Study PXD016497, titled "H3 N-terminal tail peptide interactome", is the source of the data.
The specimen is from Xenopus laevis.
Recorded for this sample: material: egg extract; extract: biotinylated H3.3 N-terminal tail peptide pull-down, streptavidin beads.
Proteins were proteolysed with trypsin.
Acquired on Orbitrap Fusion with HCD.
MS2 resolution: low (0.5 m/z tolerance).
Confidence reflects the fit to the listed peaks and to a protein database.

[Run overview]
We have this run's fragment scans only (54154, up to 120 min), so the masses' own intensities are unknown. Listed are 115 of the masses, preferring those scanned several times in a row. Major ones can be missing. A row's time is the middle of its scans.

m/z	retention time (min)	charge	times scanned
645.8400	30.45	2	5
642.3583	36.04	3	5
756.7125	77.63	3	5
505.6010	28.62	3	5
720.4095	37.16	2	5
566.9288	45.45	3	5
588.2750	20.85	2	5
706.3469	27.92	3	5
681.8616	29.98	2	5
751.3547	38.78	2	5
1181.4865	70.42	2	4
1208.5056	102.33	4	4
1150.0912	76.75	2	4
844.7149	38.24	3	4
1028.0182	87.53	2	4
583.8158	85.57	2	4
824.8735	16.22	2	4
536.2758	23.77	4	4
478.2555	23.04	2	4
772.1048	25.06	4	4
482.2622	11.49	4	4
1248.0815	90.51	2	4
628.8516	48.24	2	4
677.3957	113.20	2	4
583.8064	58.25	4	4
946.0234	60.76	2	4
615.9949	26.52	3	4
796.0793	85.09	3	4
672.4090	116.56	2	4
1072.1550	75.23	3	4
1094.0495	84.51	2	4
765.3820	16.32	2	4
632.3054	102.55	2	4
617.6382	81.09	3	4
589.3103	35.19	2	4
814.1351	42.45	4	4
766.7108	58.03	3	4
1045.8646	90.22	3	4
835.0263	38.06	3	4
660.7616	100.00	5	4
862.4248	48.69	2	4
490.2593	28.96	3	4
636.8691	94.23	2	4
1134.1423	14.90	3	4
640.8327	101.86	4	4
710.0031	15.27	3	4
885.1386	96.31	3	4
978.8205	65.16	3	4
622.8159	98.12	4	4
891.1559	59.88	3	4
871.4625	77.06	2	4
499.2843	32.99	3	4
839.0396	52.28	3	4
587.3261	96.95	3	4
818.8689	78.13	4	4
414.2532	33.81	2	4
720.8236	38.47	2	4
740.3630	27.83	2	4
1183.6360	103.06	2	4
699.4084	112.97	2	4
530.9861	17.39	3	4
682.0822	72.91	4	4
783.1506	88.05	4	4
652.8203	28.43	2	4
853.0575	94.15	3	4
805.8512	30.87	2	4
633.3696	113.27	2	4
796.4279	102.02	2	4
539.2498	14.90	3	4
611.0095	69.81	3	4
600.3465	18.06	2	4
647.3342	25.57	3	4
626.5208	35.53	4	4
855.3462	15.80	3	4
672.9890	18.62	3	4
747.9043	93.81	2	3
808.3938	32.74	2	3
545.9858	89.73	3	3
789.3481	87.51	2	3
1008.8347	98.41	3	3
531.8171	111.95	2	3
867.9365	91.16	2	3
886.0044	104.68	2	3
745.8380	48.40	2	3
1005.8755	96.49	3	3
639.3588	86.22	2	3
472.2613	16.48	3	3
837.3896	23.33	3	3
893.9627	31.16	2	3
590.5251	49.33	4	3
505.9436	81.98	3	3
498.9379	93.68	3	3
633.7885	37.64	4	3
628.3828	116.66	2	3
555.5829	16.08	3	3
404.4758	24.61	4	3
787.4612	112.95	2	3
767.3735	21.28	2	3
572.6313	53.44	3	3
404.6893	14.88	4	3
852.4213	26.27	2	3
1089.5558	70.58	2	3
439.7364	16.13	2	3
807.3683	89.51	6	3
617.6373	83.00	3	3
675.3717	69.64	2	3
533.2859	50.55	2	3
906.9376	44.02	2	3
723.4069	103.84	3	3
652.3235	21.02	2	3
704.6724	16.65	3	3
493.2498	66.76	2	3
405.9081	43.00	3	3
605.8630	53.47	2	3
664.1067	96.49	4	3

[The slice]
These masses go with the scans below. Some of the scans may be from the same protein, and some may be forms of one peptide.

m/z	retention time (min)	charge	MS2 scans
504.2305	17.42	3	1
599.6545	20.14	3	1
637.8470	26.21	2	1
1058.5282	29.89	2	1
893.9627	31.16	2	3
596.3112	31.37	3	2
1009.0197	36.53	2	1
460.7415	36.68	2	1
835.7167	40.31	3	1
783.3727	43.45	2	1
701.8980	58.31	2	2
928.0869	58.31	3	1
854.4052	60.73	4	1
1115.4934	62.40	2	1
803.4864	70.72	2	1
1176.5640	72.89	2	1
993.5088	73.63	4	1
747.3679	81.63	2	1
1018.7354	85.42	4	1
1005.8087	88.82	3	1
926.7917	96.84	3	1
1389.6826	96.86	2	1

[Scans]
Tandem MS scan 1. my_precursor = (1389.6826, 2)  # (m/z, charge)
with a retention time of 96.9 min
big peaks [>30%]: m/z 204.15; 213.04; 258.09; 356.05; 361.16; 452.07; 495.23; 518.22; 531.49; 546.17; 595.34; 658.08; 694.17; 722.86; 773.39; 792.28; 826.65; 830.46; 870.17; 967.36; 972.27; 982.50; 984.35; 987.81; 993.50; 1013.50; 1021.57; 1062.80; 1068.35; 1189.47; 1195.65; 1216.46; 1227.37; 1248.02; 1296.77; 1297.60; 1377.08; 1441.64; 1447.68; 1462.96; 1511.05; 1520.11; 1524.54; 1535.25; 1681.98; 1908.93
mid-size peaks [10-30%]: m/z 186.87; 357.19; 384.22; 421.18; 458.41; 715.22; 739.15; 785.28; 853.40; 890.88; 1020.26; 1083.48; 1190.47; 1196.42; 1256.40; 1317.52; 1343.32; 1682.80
Best hit: SVTNPEELGGLASQVTSDYGNLSVQGR
Match probability: 90%
Source protein: a variant or close relative of Talin-2 isoform X1 (LOC108712994, A0A8J1MTH5)
Peak assignments: b2 = 186.87, b4-H2O = 384.22, y5 = 546.17, b7-H2O = 739.15, y7 = 773.39, y8 = 830.46, b8-NH3 = 853.40, b8 = 870.17, b10-NH3 = 967.36, b10 = 984.35, y9 = 993.50, y23^2+ = 1189.47, y11 = 1195.65, y12 or y25^2+ = 1296.77, y16 = 1681.98, y16 13C = 1682.80, y19 = 1908.93

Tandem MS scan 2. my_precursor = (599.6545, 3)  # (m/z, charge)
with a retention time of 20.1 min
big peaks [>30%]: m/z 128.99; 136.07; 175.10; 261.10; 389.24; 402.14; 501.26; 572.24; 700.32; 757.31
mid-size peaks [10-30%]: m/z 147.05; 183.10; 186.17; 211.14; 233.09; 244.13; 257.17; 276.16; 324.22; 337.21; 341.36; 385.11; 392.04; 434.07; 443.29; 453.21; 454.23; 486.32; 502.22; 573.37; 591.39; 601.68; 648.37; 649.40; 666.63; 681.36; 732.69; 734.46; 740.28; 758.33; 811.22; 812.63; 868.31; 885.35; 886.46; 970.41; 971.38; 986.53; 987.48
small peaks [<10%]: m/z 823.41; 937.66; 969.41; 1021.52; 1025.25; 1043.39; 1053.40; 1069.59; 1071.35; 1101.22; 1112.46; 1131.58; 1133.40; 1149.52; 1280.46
Best hit: KKPYMYTQGQAVLNR
Match probability: 99%
Source protein: Aminopeptidase B (XELAEV_18012237mg, A0A974HXY5)
Peak assignments: b2^2+ = 128.99, imm. Y = 136.07, y1 = 175.10, b2 = 257.17, b3-NH3 = 337.21, y3-NH3 = 385.11, y3 = 402.14, y8^2+ = 443.29, y4 = 501.26, y5 = 572.24, y5 13C = 573.37, b5 = 648.37, y6 = 700.32, y7-NH3 = 740.28, y7 = 757.31, y7 13C = 758.33, y8 = 885.35, y9-NH3 = 969.41, y9 = 986.53, y10-H2O = 1131.58, y10 = 1149.52, y11 = 1280.46

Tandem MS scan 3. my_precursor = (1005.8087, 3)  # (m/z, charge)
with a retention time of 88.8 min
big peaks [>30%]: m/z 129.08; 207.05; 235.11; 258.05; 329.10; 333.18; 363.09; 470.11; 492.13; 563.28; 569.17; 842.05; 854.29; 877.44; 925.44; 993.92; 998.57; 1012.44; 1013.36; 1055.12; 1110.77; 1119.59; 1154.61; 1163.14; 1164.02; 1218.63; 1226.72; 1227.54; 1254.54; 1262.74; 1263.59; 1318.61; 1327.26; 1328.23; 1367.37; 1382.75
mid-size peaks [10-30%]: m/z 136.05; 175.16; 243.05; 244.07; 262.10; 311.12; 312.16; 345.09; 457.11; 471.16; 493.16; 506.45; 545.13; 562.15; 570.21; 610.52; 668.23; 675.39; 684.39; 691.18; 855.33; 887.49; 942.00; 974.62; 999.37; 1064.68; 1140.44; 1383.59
Best hit: SFQEAQSELNQAAEDLNQSAGEVVHASR
Match probability: 99%
Source protein: Talin-2 isoform X1 (LOC108712994, A0A8J1MTH5)
Peak assignments: y1 = 175.16, a2 = 207.05, b2 = 235.11, y2-H2O = 244.07, y2 = 262.10, y3 = 333.18, b3-H2O = 345.09, b3 = 363.09, y4 = 470.11, y4 13C = 471.16, b4 = 492.13, b4 13C = 493.16, b5-H2O = 545.13, b5 = 563.28, y5 = 569.17, y5 13C = 570.21, y6 = 668.23, y13^2+ = 684.39, b6 = 691.18, y16^2+ = 842.05, y8 = 854.29, y8 13C = 855.33, y17^2+ = 877.44, y9 = 925.44, y19^2+ = 998.57, y10 = 1012.44, y10 13C = 1013.36, y20^2+ = 1055.12, y21^2+ = 1119.59, y11 = 1140.44, y22^2+ = 1163.14, y23^2+ = 1227.54, y12 = 1254.54, y24^2+ = 1262.74, y25^2+ = 1327.26, y13 = 1367.37

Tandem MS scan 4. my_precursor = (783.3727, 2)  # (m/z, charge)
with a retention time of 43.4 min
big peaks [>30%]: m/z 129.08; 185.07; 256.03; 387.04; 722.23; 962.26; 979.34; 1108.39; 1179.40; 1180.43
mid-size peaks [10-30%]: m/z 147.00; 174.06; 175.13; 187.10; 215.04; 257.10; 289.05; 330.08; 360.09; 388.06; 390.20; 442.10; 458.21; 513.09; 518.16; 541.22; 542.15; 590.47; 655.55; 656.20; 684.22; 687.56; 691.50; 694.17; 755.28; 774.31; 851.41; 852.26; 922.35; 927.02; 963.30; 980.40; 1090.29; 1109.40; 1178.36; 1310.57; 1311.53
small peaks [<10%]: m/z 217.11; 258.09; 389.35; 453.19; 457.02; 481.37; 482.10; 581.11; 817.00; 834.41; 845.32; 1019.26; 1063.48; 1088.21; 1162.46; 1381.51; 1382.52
Best hit: (+42.01)-AAAMAEQEGFKGSAR
Match probability: 99%
Source protein: a variant or close relative of Golgi to ER traffic protein 4 homolog A (get4-a, Q6NRL4)
Peak assignments: y1 = 175.13, b2 = 185.07, b3 = 256.03, b4 = 387.04, y4 = 390.20, b5 = 458.21, y9-H2O^2+ = 481.37, y5 = 518.16, y11-H2O^2+ = 581.11, y11^2+ = 590.47, y13^2+ = 691.50, y7 = 722.23, precursor-H2O^2+ = 774.31, y8-NH3 = 834.41, y8 = 851.41, y9 = 979.34, y9 13C = 980.40, y10 = 1108.39, y10 13C = 1109.40, y11-NH3 = 1162.46, y11 = 1179.40, y11 13C = 1180.43, y12 = 1310.57, y13 = 1381.51

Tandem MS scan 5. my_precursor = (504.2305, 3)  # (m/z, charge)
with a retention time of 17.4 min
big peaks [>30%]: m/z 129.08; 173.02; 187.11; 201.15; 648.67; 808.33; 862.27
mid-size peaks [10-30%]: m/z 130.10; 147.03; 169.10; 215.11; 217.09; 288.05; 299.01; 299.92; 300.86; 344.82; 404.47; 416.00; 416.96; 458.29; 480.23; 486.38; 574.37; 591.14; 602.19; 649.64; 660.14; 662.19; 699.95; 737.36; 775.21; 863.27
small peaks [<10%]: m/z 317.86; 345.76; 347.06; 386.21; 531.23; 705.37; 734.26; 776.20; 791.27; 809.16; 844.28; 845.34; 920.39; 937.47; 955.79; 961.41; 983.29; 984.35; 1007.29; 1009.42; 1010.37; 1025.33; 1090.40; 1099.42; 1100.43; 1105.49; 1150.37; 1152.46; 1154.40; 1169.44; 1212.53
Best hit: TLDGDFSDENRNK
Match probability: 99%
Source protein: Talin-2 isoform X1 (LOC108712994, A0A8J1MTH5)
Peak assignments: y1-H2O = 129.08, y1 = 147.03, a2 = 187.11, b2 = 215.11, y7^3+ = 288.05, y4 = 531.23, y10^2+ = 591.14, y11^2+ = 648.67, y5 = 660.14, y12^2+ = 705.37, y6 = 775.21, y6 13C = 776.20, y7-H2O = 844.28, y7 = 862.27, y7 13C = 863.27, y8 = 1009.42, y8 13C = 1010.37

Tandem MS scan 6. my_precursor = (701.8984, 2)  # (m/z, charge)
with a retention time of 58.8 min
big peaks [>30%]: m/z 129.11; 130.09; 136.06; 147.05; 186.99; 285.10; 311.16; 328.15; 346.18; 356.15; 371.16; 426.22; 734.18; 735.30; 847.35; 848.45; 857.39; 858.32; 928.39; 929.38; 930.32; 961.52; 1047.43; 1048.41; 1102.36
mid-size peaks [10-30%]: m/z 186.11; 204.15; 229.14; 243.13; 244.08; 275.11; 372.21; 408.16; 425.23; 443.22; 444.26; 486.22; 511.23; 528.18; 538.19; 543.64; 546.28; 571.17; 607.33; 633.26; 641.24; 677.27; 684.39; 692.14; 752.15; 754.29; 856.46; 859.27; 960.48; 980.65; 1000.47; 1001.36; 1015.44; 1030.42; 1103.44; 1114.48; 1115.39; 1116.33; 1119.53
Best hit: LGNASILTSSIAAGK
Match probability: 99%
Source protein: non-specific serine/threonine protein kinase (XELAEV_18016132mg, A0A974HWV1)
Peak assignments: y1-H2O = 129.11, y1 = 147.05, y2-H2O = 186.11, y2 = 204.15, y3 = 275.11, b3 = 285.10, y4-H2O or a4 = 328.15, y4 = 346.18, b4 = 356.15, b5-H2O = 425.23, b5-NH3 = 426.22, b5 = 443.22, a6 or y6-H2O = 528.18, b6-H2O = 538.19, y6 = 546.28, y7 = 633.26, y8 = 734.18, y8 13C = 735.30, y9 = 847.35, b9 = 857.39, y10 = 960.48, y11 = 1047.43, y11 13C = 1048.41

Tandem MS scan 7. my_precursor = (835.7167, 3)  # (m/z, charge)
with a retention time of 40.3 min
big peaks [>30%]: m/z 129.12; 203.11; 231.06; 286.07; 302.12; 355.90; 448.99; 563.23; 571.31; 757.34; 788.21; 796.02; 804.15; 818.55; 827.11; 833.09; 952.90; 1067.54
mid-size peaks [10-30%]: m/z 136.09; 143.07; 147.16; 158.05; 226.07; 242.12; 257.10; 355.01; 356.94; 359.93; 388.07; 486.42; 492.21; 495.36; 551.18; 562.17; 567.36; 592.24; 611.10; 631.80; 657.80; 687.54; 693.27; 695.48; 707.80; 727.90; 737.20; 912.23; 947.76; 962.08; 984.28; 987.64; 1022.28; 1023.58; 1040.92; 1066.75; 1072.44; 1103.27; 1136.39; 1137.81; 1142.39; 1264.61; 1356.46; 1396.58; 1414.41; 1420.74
Best hit: MVAAATSNLCESANASVQGHASEEK
Match probability: 99%
Source protein: Talin-2 isoform X1 (LOC108712994, A0A8J1MTH5)
Peak assignments: y1-H2O = 129.12, y1 = 147.16, a2 = 203.11, b2 = 231.06, b3 = 302.12, y4 = 492.21, y5 = 563.23, y14^2+ = 707.80, y7 = 757.34, y21^2+ = 1066.75, y23^2+ = 1137.81, y11 = 1142.39, y14-H2O = 1396.58

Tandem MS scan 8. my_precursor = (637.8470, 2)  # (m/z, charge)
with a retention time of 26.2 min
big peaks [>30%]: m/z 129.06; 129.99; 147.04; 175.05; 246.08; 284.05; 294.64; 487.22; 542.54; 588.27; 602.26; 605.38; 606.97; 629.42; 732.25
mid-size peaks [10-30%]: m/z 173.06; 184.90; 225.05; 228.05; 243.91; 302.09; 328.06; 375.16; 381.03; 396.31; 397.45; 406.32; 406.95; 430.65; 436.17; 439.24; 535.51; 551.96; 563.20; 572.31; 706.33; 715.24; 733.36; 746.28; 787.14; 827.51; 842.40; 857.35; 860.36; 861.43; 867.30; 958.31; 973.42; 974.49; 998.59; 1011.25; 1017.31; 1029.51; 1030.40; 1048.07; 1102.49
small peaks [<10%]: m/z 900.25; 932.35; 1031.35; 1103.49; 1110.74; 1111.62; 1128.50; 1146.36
Best hit: ATELKDEIEVK
Match probability: 99%
Source protein: Prefoldin subunit 4 (pfdn4.L, A0A8J0TSG1)
Peak assignments: y1-H2O = 129.06, y1 = 147.04, b2 = 173.06, y2-H2O = 228.05, y2 = 246.08, b3-H2O = 284.05, b3 = 302.09, y3 = 375.16, y7^2+ = 430.65, y8^2+ = 487.22, y9^2+ = 551.96, y10^2+ = 602.26, y6-NH3 = 715.24, y6 = 732.25, y6 13C = 733.36, b7 = 787.14, y7-H2O = 842.40, y7 = 860.36, b8 = 900.25, y8 = 973.42, y8 13C = 974.49, b9 = 1029.51, y9 = 1102.49, y9 13C = 1103.49, b10-NH3 = 1111.62, b10 = 1128.50

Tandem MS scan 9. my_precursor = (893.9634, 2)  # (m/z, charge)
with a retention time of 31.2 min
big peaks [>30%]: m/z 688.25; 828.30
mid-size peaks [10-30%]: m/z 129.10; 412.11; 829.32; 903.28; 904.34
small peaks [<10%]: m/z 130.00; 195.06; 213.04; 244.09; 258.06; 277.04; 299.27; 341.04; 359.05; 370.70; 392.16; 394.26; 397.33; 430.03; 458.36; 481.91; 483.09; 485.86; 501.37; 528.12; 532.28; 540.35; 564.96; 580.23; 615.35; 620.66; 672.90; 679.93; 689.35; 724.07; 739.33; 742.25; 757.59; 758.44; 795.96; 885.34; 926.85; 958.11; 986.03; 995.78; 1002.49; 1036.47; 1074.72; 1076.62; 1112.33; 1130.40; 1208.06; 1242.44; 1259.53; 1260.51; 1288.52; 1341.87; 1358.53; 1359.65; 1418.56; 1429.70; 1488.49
Best hit: KAVAEDVNVTLEDQQK
Match probability: 90%
Source protein: Prefoldin subunit 4 (pfdn4.L, A0A8J0TSG1)
Peak assignments: y1-H2O = 129.10, y2-NH3 = 258.06, b3 = 299.27, y4-NH3 = 501.37, y9 = 1074.72, y11 = 1288.52

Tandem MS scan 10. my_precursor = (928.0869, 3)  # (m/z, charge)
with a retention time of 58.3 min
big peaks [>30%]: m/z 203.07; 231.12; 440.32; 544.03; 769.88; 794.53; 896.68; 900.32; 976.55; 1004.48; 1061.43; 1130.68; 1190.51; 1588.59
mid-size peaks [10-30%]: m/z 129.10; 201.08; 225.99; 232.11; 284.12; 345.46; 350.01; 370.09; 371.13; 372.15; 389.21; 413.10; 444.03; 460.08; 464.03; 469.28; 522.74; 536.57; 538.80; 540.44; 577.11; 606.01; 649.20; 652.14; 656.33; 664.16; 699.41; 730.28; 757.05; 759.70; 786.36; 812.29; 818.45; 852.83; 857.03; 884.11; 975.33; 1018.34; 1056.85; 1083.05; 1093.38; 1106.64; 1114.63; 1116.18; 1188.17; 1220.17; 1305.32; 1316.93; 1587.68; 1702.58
Best hit: TEISGSLSASFDPSVNSQSNTEMEHK
Match probability: 90%
Source protein: General vesicular transport factor p115 (uso1.L, A0A1L8HV92)
Peak assignments: y1-H2O = 129.10, a2 = 203.07, b2 = 231.12, y2 = 284.12, y3 = 413.10, y4 = 544.03, y5-NH3 = 656.33, y14^2+ = 794.53, a9 = 818.45, y8 = 975.33, y18^2+ = 1004.48, y10 = 1190.51, y23^2+ = 1220.17, y14 = 1587.68, y15 = 1702.58

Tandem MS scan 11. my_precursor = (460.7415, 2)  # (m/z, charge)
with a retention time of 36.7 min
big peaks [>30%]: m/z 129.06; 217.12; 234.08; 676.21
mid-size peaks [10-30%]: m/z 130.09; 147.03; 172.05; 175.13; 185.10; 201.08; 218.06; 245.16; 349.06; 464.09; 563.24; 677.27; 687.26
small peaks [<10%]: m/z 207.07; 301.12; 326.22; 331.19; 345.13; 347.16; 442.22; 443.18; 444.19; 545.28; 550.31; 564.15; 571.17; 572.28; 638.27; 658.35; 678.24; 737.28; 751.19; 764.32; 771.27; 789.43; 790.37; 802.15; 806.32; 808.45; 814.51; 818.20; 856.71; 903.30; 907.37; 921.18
Best hit: MILVDDSK
Match probability: 99%
Source protein: Talin-2 isoform X1 (LOC108712994, A0A8J1MTH5)
Peak assignments: y1-H2O = 129.06, y1 = 147.03, a2 = 217.12, y2 = 234.08, b2 = 245.16, y3-H2O = 331.19, y3 = 349.06, y4 = 464.09, y5-H2O = 545.28, y5 = 563.24, y5 13C = 564.15, b5 = 572.28, y6-H2O = 658.35, y6 = 676.21, y6 13C = 677.27, b6 = 687.26, y7-H2O = 771.27, y7 = 789.43

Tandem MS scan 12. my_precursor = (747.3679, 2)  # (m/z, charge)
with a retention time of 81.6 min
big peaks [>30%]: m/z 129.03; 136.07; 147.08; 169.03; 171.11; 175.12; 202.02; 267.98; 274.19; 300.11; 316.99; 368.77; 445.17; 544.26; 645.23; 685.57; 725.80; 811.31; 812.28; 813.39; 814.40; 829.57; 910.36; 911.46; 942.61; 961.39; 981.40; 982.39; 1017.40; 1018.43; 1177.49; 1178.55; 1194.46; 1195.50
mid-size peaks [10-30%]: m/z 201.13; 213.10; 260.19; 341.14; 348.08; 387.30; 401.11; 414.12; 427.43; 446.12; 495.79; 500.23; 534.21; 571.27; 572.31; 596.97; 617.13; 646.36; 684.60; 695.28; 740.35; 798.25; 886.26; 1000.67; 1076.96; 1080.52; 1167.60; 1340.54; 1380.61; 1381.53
Best hit: SNDPVAVAYADMLK
Match probability: 99%
Source protein: Tropomodulin 2 (XELAEV_18018206mg, A0A974DCJ1)
Peak assignments: y1-H2O = 129.03, imm. Y = 136.07, y1 = 147.08, b2 = 202.02, y2 = 260.19, b3 = 316.99, b4 = 414.12, y6 = 740.35, y7 = 811.31, y7 13C = 812.28, y8 = 910.36, y9 = 981.40, y9 13C = 982.39, y10 = 1080.52, y11 = 1177.49

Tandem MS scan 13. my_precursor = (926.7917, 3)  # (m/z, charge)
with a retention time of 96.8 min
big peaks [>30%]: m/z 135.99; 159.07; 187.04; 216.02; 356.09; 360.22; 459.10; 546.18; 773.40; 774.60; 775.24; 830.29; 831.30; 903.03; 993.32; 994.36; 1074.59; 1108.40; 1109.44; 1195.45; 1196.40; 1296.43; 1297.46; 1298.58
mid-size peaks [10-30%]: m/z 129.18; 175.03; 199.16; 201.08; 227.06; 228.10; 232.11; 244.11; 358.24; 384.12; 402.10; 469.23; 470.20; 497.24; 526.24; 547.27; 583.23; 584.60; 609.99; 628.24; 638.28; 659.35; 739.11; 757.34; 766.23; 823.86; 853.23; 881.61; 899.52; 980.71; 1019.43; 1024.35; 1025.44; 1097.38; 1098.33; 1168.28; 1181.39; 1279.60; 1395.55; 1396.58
The same neutral mass as scan 1, in a different charge state and at about the same time. Recurring here: scan 1's b2, y5, y7, y8, y9 and y11.
Best hit: SVTNPEELGGLASQVTSDYGNLSVQGR
Match probability: 99%
Source protein: a variant or close relative of Talin-2 isoform X1 (LOC108712994, A0A8J1MTH5)
Peak assignments: imm. Y = 135.99, a2 = 159.07, y1 = 175.03, b2 = 187.04, y2 = 232.11, y3 = 360.22, b4-H2O = 384.12, b4 = 402.10, y4 = 459.10, y9^2+ = 497.24, y5 = 546.18, y5 13C = 547.27, b6 or b13^2+ = 628.24, y6 = 659.35, b7-H2O = 739.11, b7 = 757.34, y7 = 773.40, y8 = 830.29, y8 13C = 831.30, b8-NH3 = 853.23, y9 = 993.32, y9 13C = 994.36, b11 = 1097.38, y10 = 1108.40, y10 13C = 1109.44, b12 = 1168.28, y11 = 1195.45, y11 13C = 1196.40, y12 = 1296.43, y12 13C = 1297.46, y13 = 1395.55, y13 13C = 1396.58

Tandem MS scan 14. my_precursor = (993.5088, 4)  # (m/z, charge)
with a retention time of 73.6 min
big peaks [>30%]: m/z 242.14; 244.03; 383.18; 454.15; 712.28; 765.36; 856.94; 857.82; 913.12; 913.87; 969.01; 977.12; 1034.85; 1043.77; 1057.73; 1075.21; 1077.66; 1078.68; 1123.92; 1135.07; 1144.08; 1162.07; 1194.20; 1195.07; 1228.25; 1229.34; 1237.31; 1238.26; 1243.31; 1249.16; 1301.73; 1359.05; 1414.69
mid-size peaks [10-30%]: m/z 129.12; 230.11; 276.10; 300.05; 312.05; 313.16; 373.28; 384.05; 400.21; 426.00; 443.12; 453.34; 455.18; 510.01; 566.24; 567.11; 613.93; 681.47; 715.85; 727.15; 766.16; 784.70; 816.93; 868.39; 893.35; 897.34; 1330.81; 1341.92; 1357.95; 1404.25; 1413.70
Best hit: QTVAALQATNEQNQSTMSLQLGQIQQHKDQYNLLK selected as M+1
Match probability: 85%
Close rivals: anything else, 15%
Source protein: General vesicular transport factor p115 (uso1.L, A0A1L8HV92)
Peak assignments: y1-H2O = 129.12, b2 = 230.11, y2-H2O = 242.14, b3-NH3 = 312.05, y3 = 373.28, b4 = 400.21, b5-H2O = 453.34, b6-H2O = 566.24, b7 = 712.28, y14^2+ = 856.94, y7 = 893.35, y18^2+ = 1077.66, b31^3+ = 1162.07, y21^2+ = 1237.31, y23^2+ = 1357.95, y24-NH3^2+ or y24-H2O^2+ = 1413.70, y11 = 1414.69

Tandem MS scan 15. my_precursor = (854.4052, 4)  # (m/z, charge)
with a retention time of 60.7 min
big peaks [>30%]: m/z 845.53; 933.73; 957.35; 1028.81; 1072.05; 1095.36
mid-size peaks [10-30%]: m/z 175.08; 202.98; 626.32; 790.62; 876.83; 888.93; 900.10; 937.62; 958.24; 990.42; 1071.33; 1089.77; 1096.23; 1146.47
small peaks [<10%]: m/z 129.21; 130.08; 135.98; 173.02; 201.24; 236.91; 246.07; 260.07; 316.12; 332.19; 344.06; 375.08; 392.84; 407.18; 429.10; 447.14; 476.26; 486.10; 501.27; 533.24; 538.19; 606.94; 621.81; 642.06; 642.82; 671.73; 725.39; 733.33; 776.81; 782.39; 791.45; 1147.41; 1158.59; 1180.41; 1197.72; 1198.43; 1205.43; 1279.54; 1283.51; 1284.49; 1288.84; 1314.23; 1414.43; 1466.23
Best hit: MAEDVATASSYREVQPQHMHLELTVDTEAR
Match probability: 99%
Source protein: Aminopeptidase B (XELAEV_18012237mg, A0A974HXY5)
Peak assignments: imm. Y = 135.98, y1 = 175.08, b2 = 202.98, y2 = 246.07, b3 = 332.19, y3 = 375.08, b4-H2O = 429.10, b4 = 447.14, y4 = 476.26, y13^2+ = 776.81, y15^2+ = 888.93, y23^3+ = 900.10, y24^3+ = 933.73, y25^3+ = 957.35, y26^3+ = 990.42, y27^3+ = 1028.81, y29^3+ = 1095.36, y10 = 1146.47, y10 13C = 1147.41, y11 = 1283.51, y11 13C = 1284.49

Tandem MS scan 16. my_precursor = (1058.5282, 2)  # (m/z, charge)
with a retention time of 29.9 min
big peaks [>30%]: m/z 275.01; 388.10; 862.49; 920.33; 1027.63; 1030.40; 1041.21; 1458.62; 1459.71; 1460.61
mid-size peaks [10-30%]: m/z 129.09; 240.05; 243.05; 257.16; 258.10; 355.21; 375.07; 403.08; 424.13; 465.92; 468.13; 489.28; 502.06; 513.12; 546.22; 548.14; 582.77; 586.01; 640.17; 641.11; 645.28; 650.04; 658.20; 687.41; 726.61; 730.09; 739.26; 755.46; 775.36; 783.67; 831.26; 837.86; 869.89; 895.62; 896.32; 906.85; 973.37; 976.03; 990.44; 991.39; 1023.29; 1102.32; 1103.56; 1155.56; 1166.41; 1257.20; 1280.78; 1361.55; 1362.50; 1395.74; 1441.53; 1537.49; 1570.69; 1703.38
Best hit: GVMGGQQPSGVQQSGTQTIQK
Match probability: 90%
Source protein: General vesicular transport factor p115 (uso1.L, A0A1L8HV92)
Peak assignments: y2 = 275.01, y3 = 388.10, y4 = 489.28, a6 = 502.06, b6-NH3 = 513.12, b7-H2O = 640.17, b7-NH3 = 641.11, b7 = 658.20, y7 = 775.36, y8 = 862.49, y9-NH3 = 973.37, y9 = 990.44, y9 13C = 991.39, y20^2+ = 1030.40, y13 = 1361.55, y13 13C = 1362.50, y14 = 1458.62, y14 13C = 1459.71

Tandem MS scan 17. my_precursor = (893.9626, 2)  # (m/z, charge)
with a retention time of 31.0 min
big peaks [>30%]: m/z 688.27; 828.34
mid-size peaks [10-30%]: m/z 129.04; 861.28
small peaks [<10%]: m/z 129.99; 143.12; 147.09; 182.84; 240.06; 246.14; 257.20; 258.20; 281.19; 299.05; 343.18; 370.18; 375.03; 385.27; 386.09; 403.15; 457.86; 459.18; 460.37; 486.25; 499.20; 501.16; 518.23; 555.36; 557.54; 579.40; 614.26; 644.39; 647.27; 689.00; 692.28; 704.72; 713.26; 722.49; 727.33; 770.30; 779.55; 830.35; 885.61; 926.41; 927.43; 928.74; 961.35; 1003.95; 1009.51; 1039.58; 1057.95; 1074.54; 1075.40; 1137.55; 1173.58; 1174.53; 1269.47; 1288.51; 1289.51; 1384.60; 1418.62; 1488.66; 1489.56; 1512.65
Same precursor as scan 9 and at about the same time. Shared peaks include scan 9's b3, y9 and y11.
Best hit: KAVAEDVNVTLEDQQK
Match probability: 99%
Source protein: Prefoldin subunit 4 (pfdn4.L, A0A8J0TSG1)
Peak assignments: y1-H2O = 129.04, y1 = 147.09, b3-H2O = 281.19, b3 = 299.05, b4 = 370.18, y3-NH3 = 386.09, y3 = 403.15, b5 = 499.20, y4-NH3 = 501.16, y4 = 518.23, b6 = 614.26, y5 = 647.27, b7 = 713.26, y7 = 861.28, precursor-NH3^2+ = 885.61, b9 = 926.41, b10-H2O = 1009.51, y9 = 1074.54, y9 13C = 1075.40, y10 = 1173.58, y10 13C = 1174.53, b12 = 1269.47, y11 = 1288.51, y11 13C = 1289.51, b13 = 1384.60, y13 = 1488.66, b14 = 1512.65

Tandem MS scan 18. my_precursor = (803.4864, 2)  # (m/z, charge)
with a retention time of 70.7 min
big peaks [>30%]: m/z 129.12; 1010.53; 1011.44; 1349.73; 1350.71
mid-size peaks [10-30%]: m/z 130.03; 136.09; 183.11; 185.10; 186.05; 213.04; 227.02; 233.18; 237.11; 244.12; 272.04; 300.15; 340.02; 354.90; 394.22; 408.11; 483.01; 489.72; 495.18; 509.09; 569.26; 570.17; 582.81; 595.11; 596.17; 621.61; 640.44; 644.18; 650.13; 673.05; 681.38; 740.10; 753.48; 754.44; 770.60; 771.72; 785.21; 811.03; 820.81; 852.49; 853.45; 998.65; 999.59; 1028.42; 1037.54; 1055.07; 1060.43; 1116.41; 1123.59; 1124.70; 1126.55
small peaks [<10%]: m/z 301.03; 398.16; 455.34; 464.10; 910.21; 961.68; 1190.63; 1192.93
Best hit: AGKPELGTVALPAIIR
Match probability: 90%
Source protein: Talin-2 isoform X1 (LOC108712994, A0A8J1MTH5)
Peak assignments: b2 = 129.12, y5 = 569.26, y7 = 753.48, y8 = 852.49, b9 = 853.45, y10 = 1010.53, b11 = 1037.54, y11 = 1123.59, y13 = 1349.73

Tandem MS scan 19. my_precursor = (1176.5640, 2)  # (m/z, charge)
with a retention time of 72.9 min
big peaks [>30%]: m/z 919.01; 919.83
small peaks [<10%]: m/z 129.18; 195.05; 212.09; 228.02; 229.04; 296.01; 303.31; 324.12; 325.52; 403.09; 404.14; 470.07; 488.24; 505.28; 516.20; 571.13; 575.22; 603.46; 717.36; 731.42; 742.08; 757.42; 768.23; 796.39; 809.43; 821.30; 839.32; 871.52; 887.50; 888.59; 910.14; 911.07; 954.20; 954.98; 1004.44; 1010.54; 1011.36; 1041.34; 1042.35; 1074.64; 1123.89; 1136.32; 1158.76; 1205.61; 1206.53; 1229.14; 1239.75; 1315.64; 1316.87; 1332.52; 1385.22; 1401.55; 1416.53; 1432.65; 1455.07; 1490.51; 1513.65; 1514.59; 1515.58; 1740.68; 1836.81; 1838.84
Best hit: LDEGTPPEPTGTFVDYQTTGVK
Match probability: 99%
Source protein: Talin-2 isoform X1 (LOC108712994, A0A8J1MTH5)
Peak assignments: y1-H2O = 129.18, y2-H2O = 228.02, y3 = 303.31, y4 = 404.14, y5 = 505.28, b5 = 516.20, y14^2+ = 757.42, y7 = 796.39, b8-H2O = 821.30, b8 = 839.32, y17-H2O^2+ = 910.14, y17^2+ = 919.01, y9 = 1010.54, y12 = 1315.64, y14 = 1513.65, y14 13C = 1514.59, y17 = 1836.81

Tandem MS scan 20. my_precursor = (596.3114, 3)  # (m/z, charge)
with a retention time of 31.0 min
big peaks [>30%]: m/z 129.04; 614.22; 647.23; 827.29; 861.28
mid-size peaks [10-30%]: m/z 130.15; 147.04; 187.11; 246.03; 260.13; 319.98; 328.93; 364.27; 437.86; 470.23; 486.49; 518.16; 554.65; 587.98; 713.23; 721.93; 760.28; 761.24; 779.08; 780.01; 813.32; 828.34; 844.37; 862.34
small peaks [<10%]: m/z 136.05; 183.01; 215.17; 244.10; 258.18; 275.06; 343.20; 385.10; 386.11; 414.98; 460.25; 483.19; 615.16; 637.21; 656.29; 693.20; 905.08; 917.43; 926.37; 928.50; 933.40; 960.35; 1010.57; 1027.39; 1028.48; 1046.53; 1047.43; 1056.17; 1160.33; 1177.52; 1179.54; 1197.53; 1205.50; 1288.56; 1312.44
Same neutral mass as scan 17, in a different charge state and at about the same time. The peaks in common include scan 17's b6, b7, b9, y1, y4, y5, y7 and y11.
Best hit: KAVAEDVNVTLEDQQK
Match probability: 99%
Source protein: Prefoldin subunit 4 (pfdn4.L, A0A8J0TSG1)
Peak assignments: y1-H2O = 129.04, y1 = 147.04, b2-NH3 = 183.01, y2 = 275.06, y3-H2O = 385.10, y4 = 518.16, b6 = 614.22, b6 13C = 615.16, y5 = 647.23, b7 = 713.23, y6 = 760.28, b8 = 827.29, b8 13C = 828.34, y7-NH3 = 844.37, y7 = 861.28, y7 13C = 862.34, b9 = 926.37, y8 = 960.35, b10 = 1027.39, b10 13C = 1028.48, y11 = 1288.56

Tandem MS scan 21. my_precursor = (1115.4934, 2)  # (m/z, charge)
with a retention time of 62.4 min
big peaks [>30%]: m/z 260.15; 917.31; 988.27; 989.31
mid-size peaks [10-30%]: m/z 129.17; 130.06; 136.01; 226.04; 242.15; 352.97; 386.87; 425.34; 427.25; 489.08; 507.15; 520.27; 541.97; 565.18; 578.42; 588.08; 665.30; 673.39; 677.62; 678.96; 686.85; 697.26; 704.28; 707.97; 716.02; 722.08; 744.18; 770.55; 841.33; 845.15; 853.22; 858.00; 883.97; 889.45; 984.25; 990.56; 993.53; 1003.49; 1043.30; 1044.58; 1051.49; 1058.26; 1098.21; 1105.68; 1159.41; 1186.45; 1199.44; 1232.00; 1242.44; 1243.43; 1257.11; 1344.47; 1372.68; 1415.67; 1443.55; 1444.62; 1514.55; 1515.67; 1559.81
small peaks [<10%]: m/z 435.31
Best hit: SNQNSRTEAPTWAAQDSGFY
Match probability: 90%
Source protein: Eukaryotic translation initiation factor 3 subunit E-B (eif3e-b, Q3B8M3)
Peak assignments: imm. Y = 136.01, b4-NH3 = 427.25, y5 = 588.08, y6 = 716.02, y8-NH3 or y15-H2O^2+ = 841.33, a8 = 889.45, b8 = 917.31, b9 = 988.27, b9 13C = 989.31, y9 = 1044.58, b11 = 1186.45, y11 = 1242.44, b12 = 1372.68, b13 = 1443.55, b13 13C = 1444.62, b14 = 1514.55, b14 13C = 1515.67

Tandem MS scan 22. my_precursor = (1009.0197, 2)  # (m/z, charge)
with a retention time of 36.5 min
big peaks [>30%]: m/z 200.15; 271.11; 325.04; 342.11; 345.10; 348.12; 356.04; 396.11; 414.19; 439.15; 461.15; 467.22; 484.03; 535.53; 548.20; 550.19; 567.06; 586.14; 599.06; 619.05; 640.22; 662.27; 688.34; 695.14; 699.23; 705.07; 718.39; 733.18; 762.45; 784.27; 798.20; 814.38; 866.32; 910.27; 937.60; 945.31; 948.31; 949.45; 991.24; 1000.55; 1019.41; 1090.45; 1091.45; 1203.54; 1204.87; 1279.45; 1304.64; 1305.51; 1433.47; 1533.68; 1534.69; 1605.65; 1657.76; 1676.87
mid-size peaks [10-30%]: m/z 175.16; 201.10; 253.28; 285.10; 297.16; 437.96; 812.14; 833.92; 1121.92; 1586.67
Best hit: QAAAAATQTIAASQNASLSNK
Match probability: 99%
Source protein: Talin-2 isoform X1 (LOC108712994, A0A8J1MTH5)
Peak assignments: b2 = 200.15, b3-H2O = 253.28, b3 = 271.11, b4-NH3 = 325.04, b4 = 342.11, y3 = 348.12, b5-NH3 = 396.11, y4 = 461.15, b6-NH3 = 467.22, b6 = 484.03, y5 = 548.20, y6 = 619.05, y7 = 733.18, b9 = 814.38, y9 = 948.31, y9 13C = 949.45, y10 = 1019.41, y11 = 1090.45, y12 = 1203.54, y13 = 1304.64, y15 = 1533.68, y16-H2O = 1586.67

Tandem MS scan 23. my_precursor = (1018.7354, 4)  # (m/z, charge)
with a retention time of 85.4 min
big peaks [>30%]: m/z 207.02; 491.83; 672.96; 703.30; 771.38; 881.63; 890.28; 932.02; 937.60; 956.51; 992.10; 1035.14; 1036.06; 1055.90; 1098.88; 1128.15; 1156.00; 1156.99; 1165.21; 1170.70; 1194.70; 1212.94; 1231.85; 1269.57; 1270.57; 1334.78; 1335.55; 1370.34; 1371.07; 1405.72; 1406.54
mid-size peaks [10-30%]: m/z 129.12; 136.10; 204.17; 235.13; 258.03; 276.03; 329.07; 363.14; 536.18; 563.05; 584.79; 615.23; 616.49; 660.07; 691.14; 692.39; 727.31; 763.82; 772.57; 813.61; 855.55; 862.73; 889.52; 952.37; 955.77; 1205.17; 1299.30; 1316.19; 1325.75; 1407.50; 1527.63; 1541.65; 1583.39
Against scan 3, this peptide measures about 1056.51 Da heavier. Shared peaks include scan 3's b2, b3, b5 and b6. Shifted by that mass, divided by the ion's charge: scan 3's y1 to 1231.85 (y13 here), y13^2+ to 1212.94 (y25^2+ here), y16^2+ to 1370.34 (y28^2+ here), y17^2+ to 1405.72 (y29^2+ here).
Best hit: SFQEAQSELNQAAEDLNQSAGEVVHASRGQSGELAAASGK
Match probability: 99%
Source protein: Talin-2 isoform X1 (LOC108712994, A0A8J1MTH5)
Peak assignments: y1-H2O = 129.12, y2 = 204.17, a2 = 207.02, b2 = 235.13, b3 = 363.14, b5 = 563.05, y13^2+ = 616.49, y14^2+ = 660.07, b6 = 691.14, y16^2+ = 763.82, y24^3+ = 771.38, y17^2+ = 813.61, b8-H2O = 889.52, y10 or y27^3+ = 890.28, y29^3+ = 937.60, y20^2+ = 955.77, y22^2+ = 1035.14, y23^2+ or y33^3+ = 1098.88, y34^3+ = 1128.15, y24^2+ = 1156.00, y35^3+ = 1170.70, y25^2+ = 1212.94, y13 = 1231.85, y26^2+ = 1270.57, y27-H2O^2+ = 1325.75, y27^2+ = 1334.78, y28^2+ = 1370.34, y29^2+ = 1405.72, b29^2+ = 1527.63

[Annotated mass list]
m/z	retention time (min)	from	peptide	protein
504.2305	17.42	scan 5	TLDGDFSDENRNK	Talin-2 isoform X1 (A0A8J1MTH5)
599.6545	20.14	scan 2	KKPYMYTQGQAVLNR	Aminopeptidase B (A0A974HXY5)
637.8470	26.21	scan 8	ATELKDEIEVK	pfdn4.L
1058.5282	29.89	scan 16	GVMGGQQPSGVQQSGTQTIQK	uso1.L
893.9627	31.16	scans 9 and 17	KAVAEDVNVTLEDQQK	pfdn4.L
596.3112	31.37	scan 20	KAVAEDVNVTLEDQQK	pfdn4.L
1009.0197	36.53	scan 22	QAAAAATQTIAASQNASLSNK	Talin-2 isoform X1 (A0A8J1MTH5)
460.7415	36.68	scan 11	MILVDDSK	Talin-2 isoform X1 (A0A8J1MTH5)
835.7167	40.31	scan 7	MVAAATSNLCESANASVQGHASEEK	Talin-2 isoform X1 (A0A8J1MTH5)
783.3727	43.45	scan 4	(+42.01)-AAAMAEQEGFKGSAR	a variant or close relative of get4-a
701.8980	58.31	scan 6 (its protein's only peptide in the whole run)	LGNASILTSSIAAGK	non-specific serine/threonine protein kinase (A0A974HWV1) (rests on one peptide)
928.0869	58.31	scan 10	TEISGSLSASFDPSVNSQSNTEMEHK	uso1.L
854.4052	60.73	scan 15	MAEDVATASSYREVQPQHMHLELTVDTEAR	Aminopeptidase B (A0A974HXY5)
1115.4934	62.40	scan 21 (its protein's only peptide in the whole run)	SNQNSRTEAPTWAAQDSGFY	eif3e-b (rests on one peptide)
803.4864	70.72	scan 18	AGKPELGTVALPAIIR	Talin-2 isoform X1 (A0A8J1MTH5)
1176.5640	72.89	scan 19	LDEGTPPEPTGTFVDYQTTGVK	Talin-2 isoform X1 (A0A8J1MTH5)
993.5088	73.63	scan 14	QTVAALQATNEQNQSTMSLQLGQIQQHKDQYNLLK selected as M+1	uso1.L
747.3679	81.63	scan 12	SNDPVAVAYADMLK	Tropomodulin 2 (A0A974DCJ1)
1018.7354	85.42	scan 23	SFQEAQSELNQAAEDLNQSAGEVVHASRGQSGELAAASGK	Talin-2 isoform X1 (A0A8J1MTH5)
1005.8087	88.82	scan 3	SFQEAQSELNQAAEDLNQSAGEVVHASR	Talin-2 isoform X1 (A0A8J1MTH5)
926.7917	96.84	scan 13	SVTNPEELGGLASQVTSDYGNLSVQGR	a variant or close relative of Talin-2 isoform X1 (A0A8J1MTH5)
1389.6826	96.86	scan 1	SVTNPEELGGLASQVTSDYGNLSVQGR	a variant or close relative of Talin-2 isoform X1 (A0A8J1MTH5)

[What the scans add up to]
- Scans 1, 3, 5, 7, 11, 13, 18, 19, 22 and 23: 9 peptides of Talin-2 isoform X1 (LOC108712994, A0A8J1MTH5) or of its close relatives.
- Scans 2 and 15: 2 peptides of Aminopeptidase B (XELAEV_18012237mg, A0A974HXY5). These scans cover residues 7-36 and 134-148 of its 618 residues.
- Scans 8, 9, 17 and 20: 2 peptides of Prefoldin subunit 4 (pfdn4.L, A0A8J0TSG1). These scans cover residues 7-22 and 33-43 of its 133 residues.
- Scans 10, 14 and 16: 3 peptides of General vesicular transport factor p115 (uso1.L, A0A1L8HV92). These scans cover residues 6-26, 680-714 and 824-849 of its 966 residues.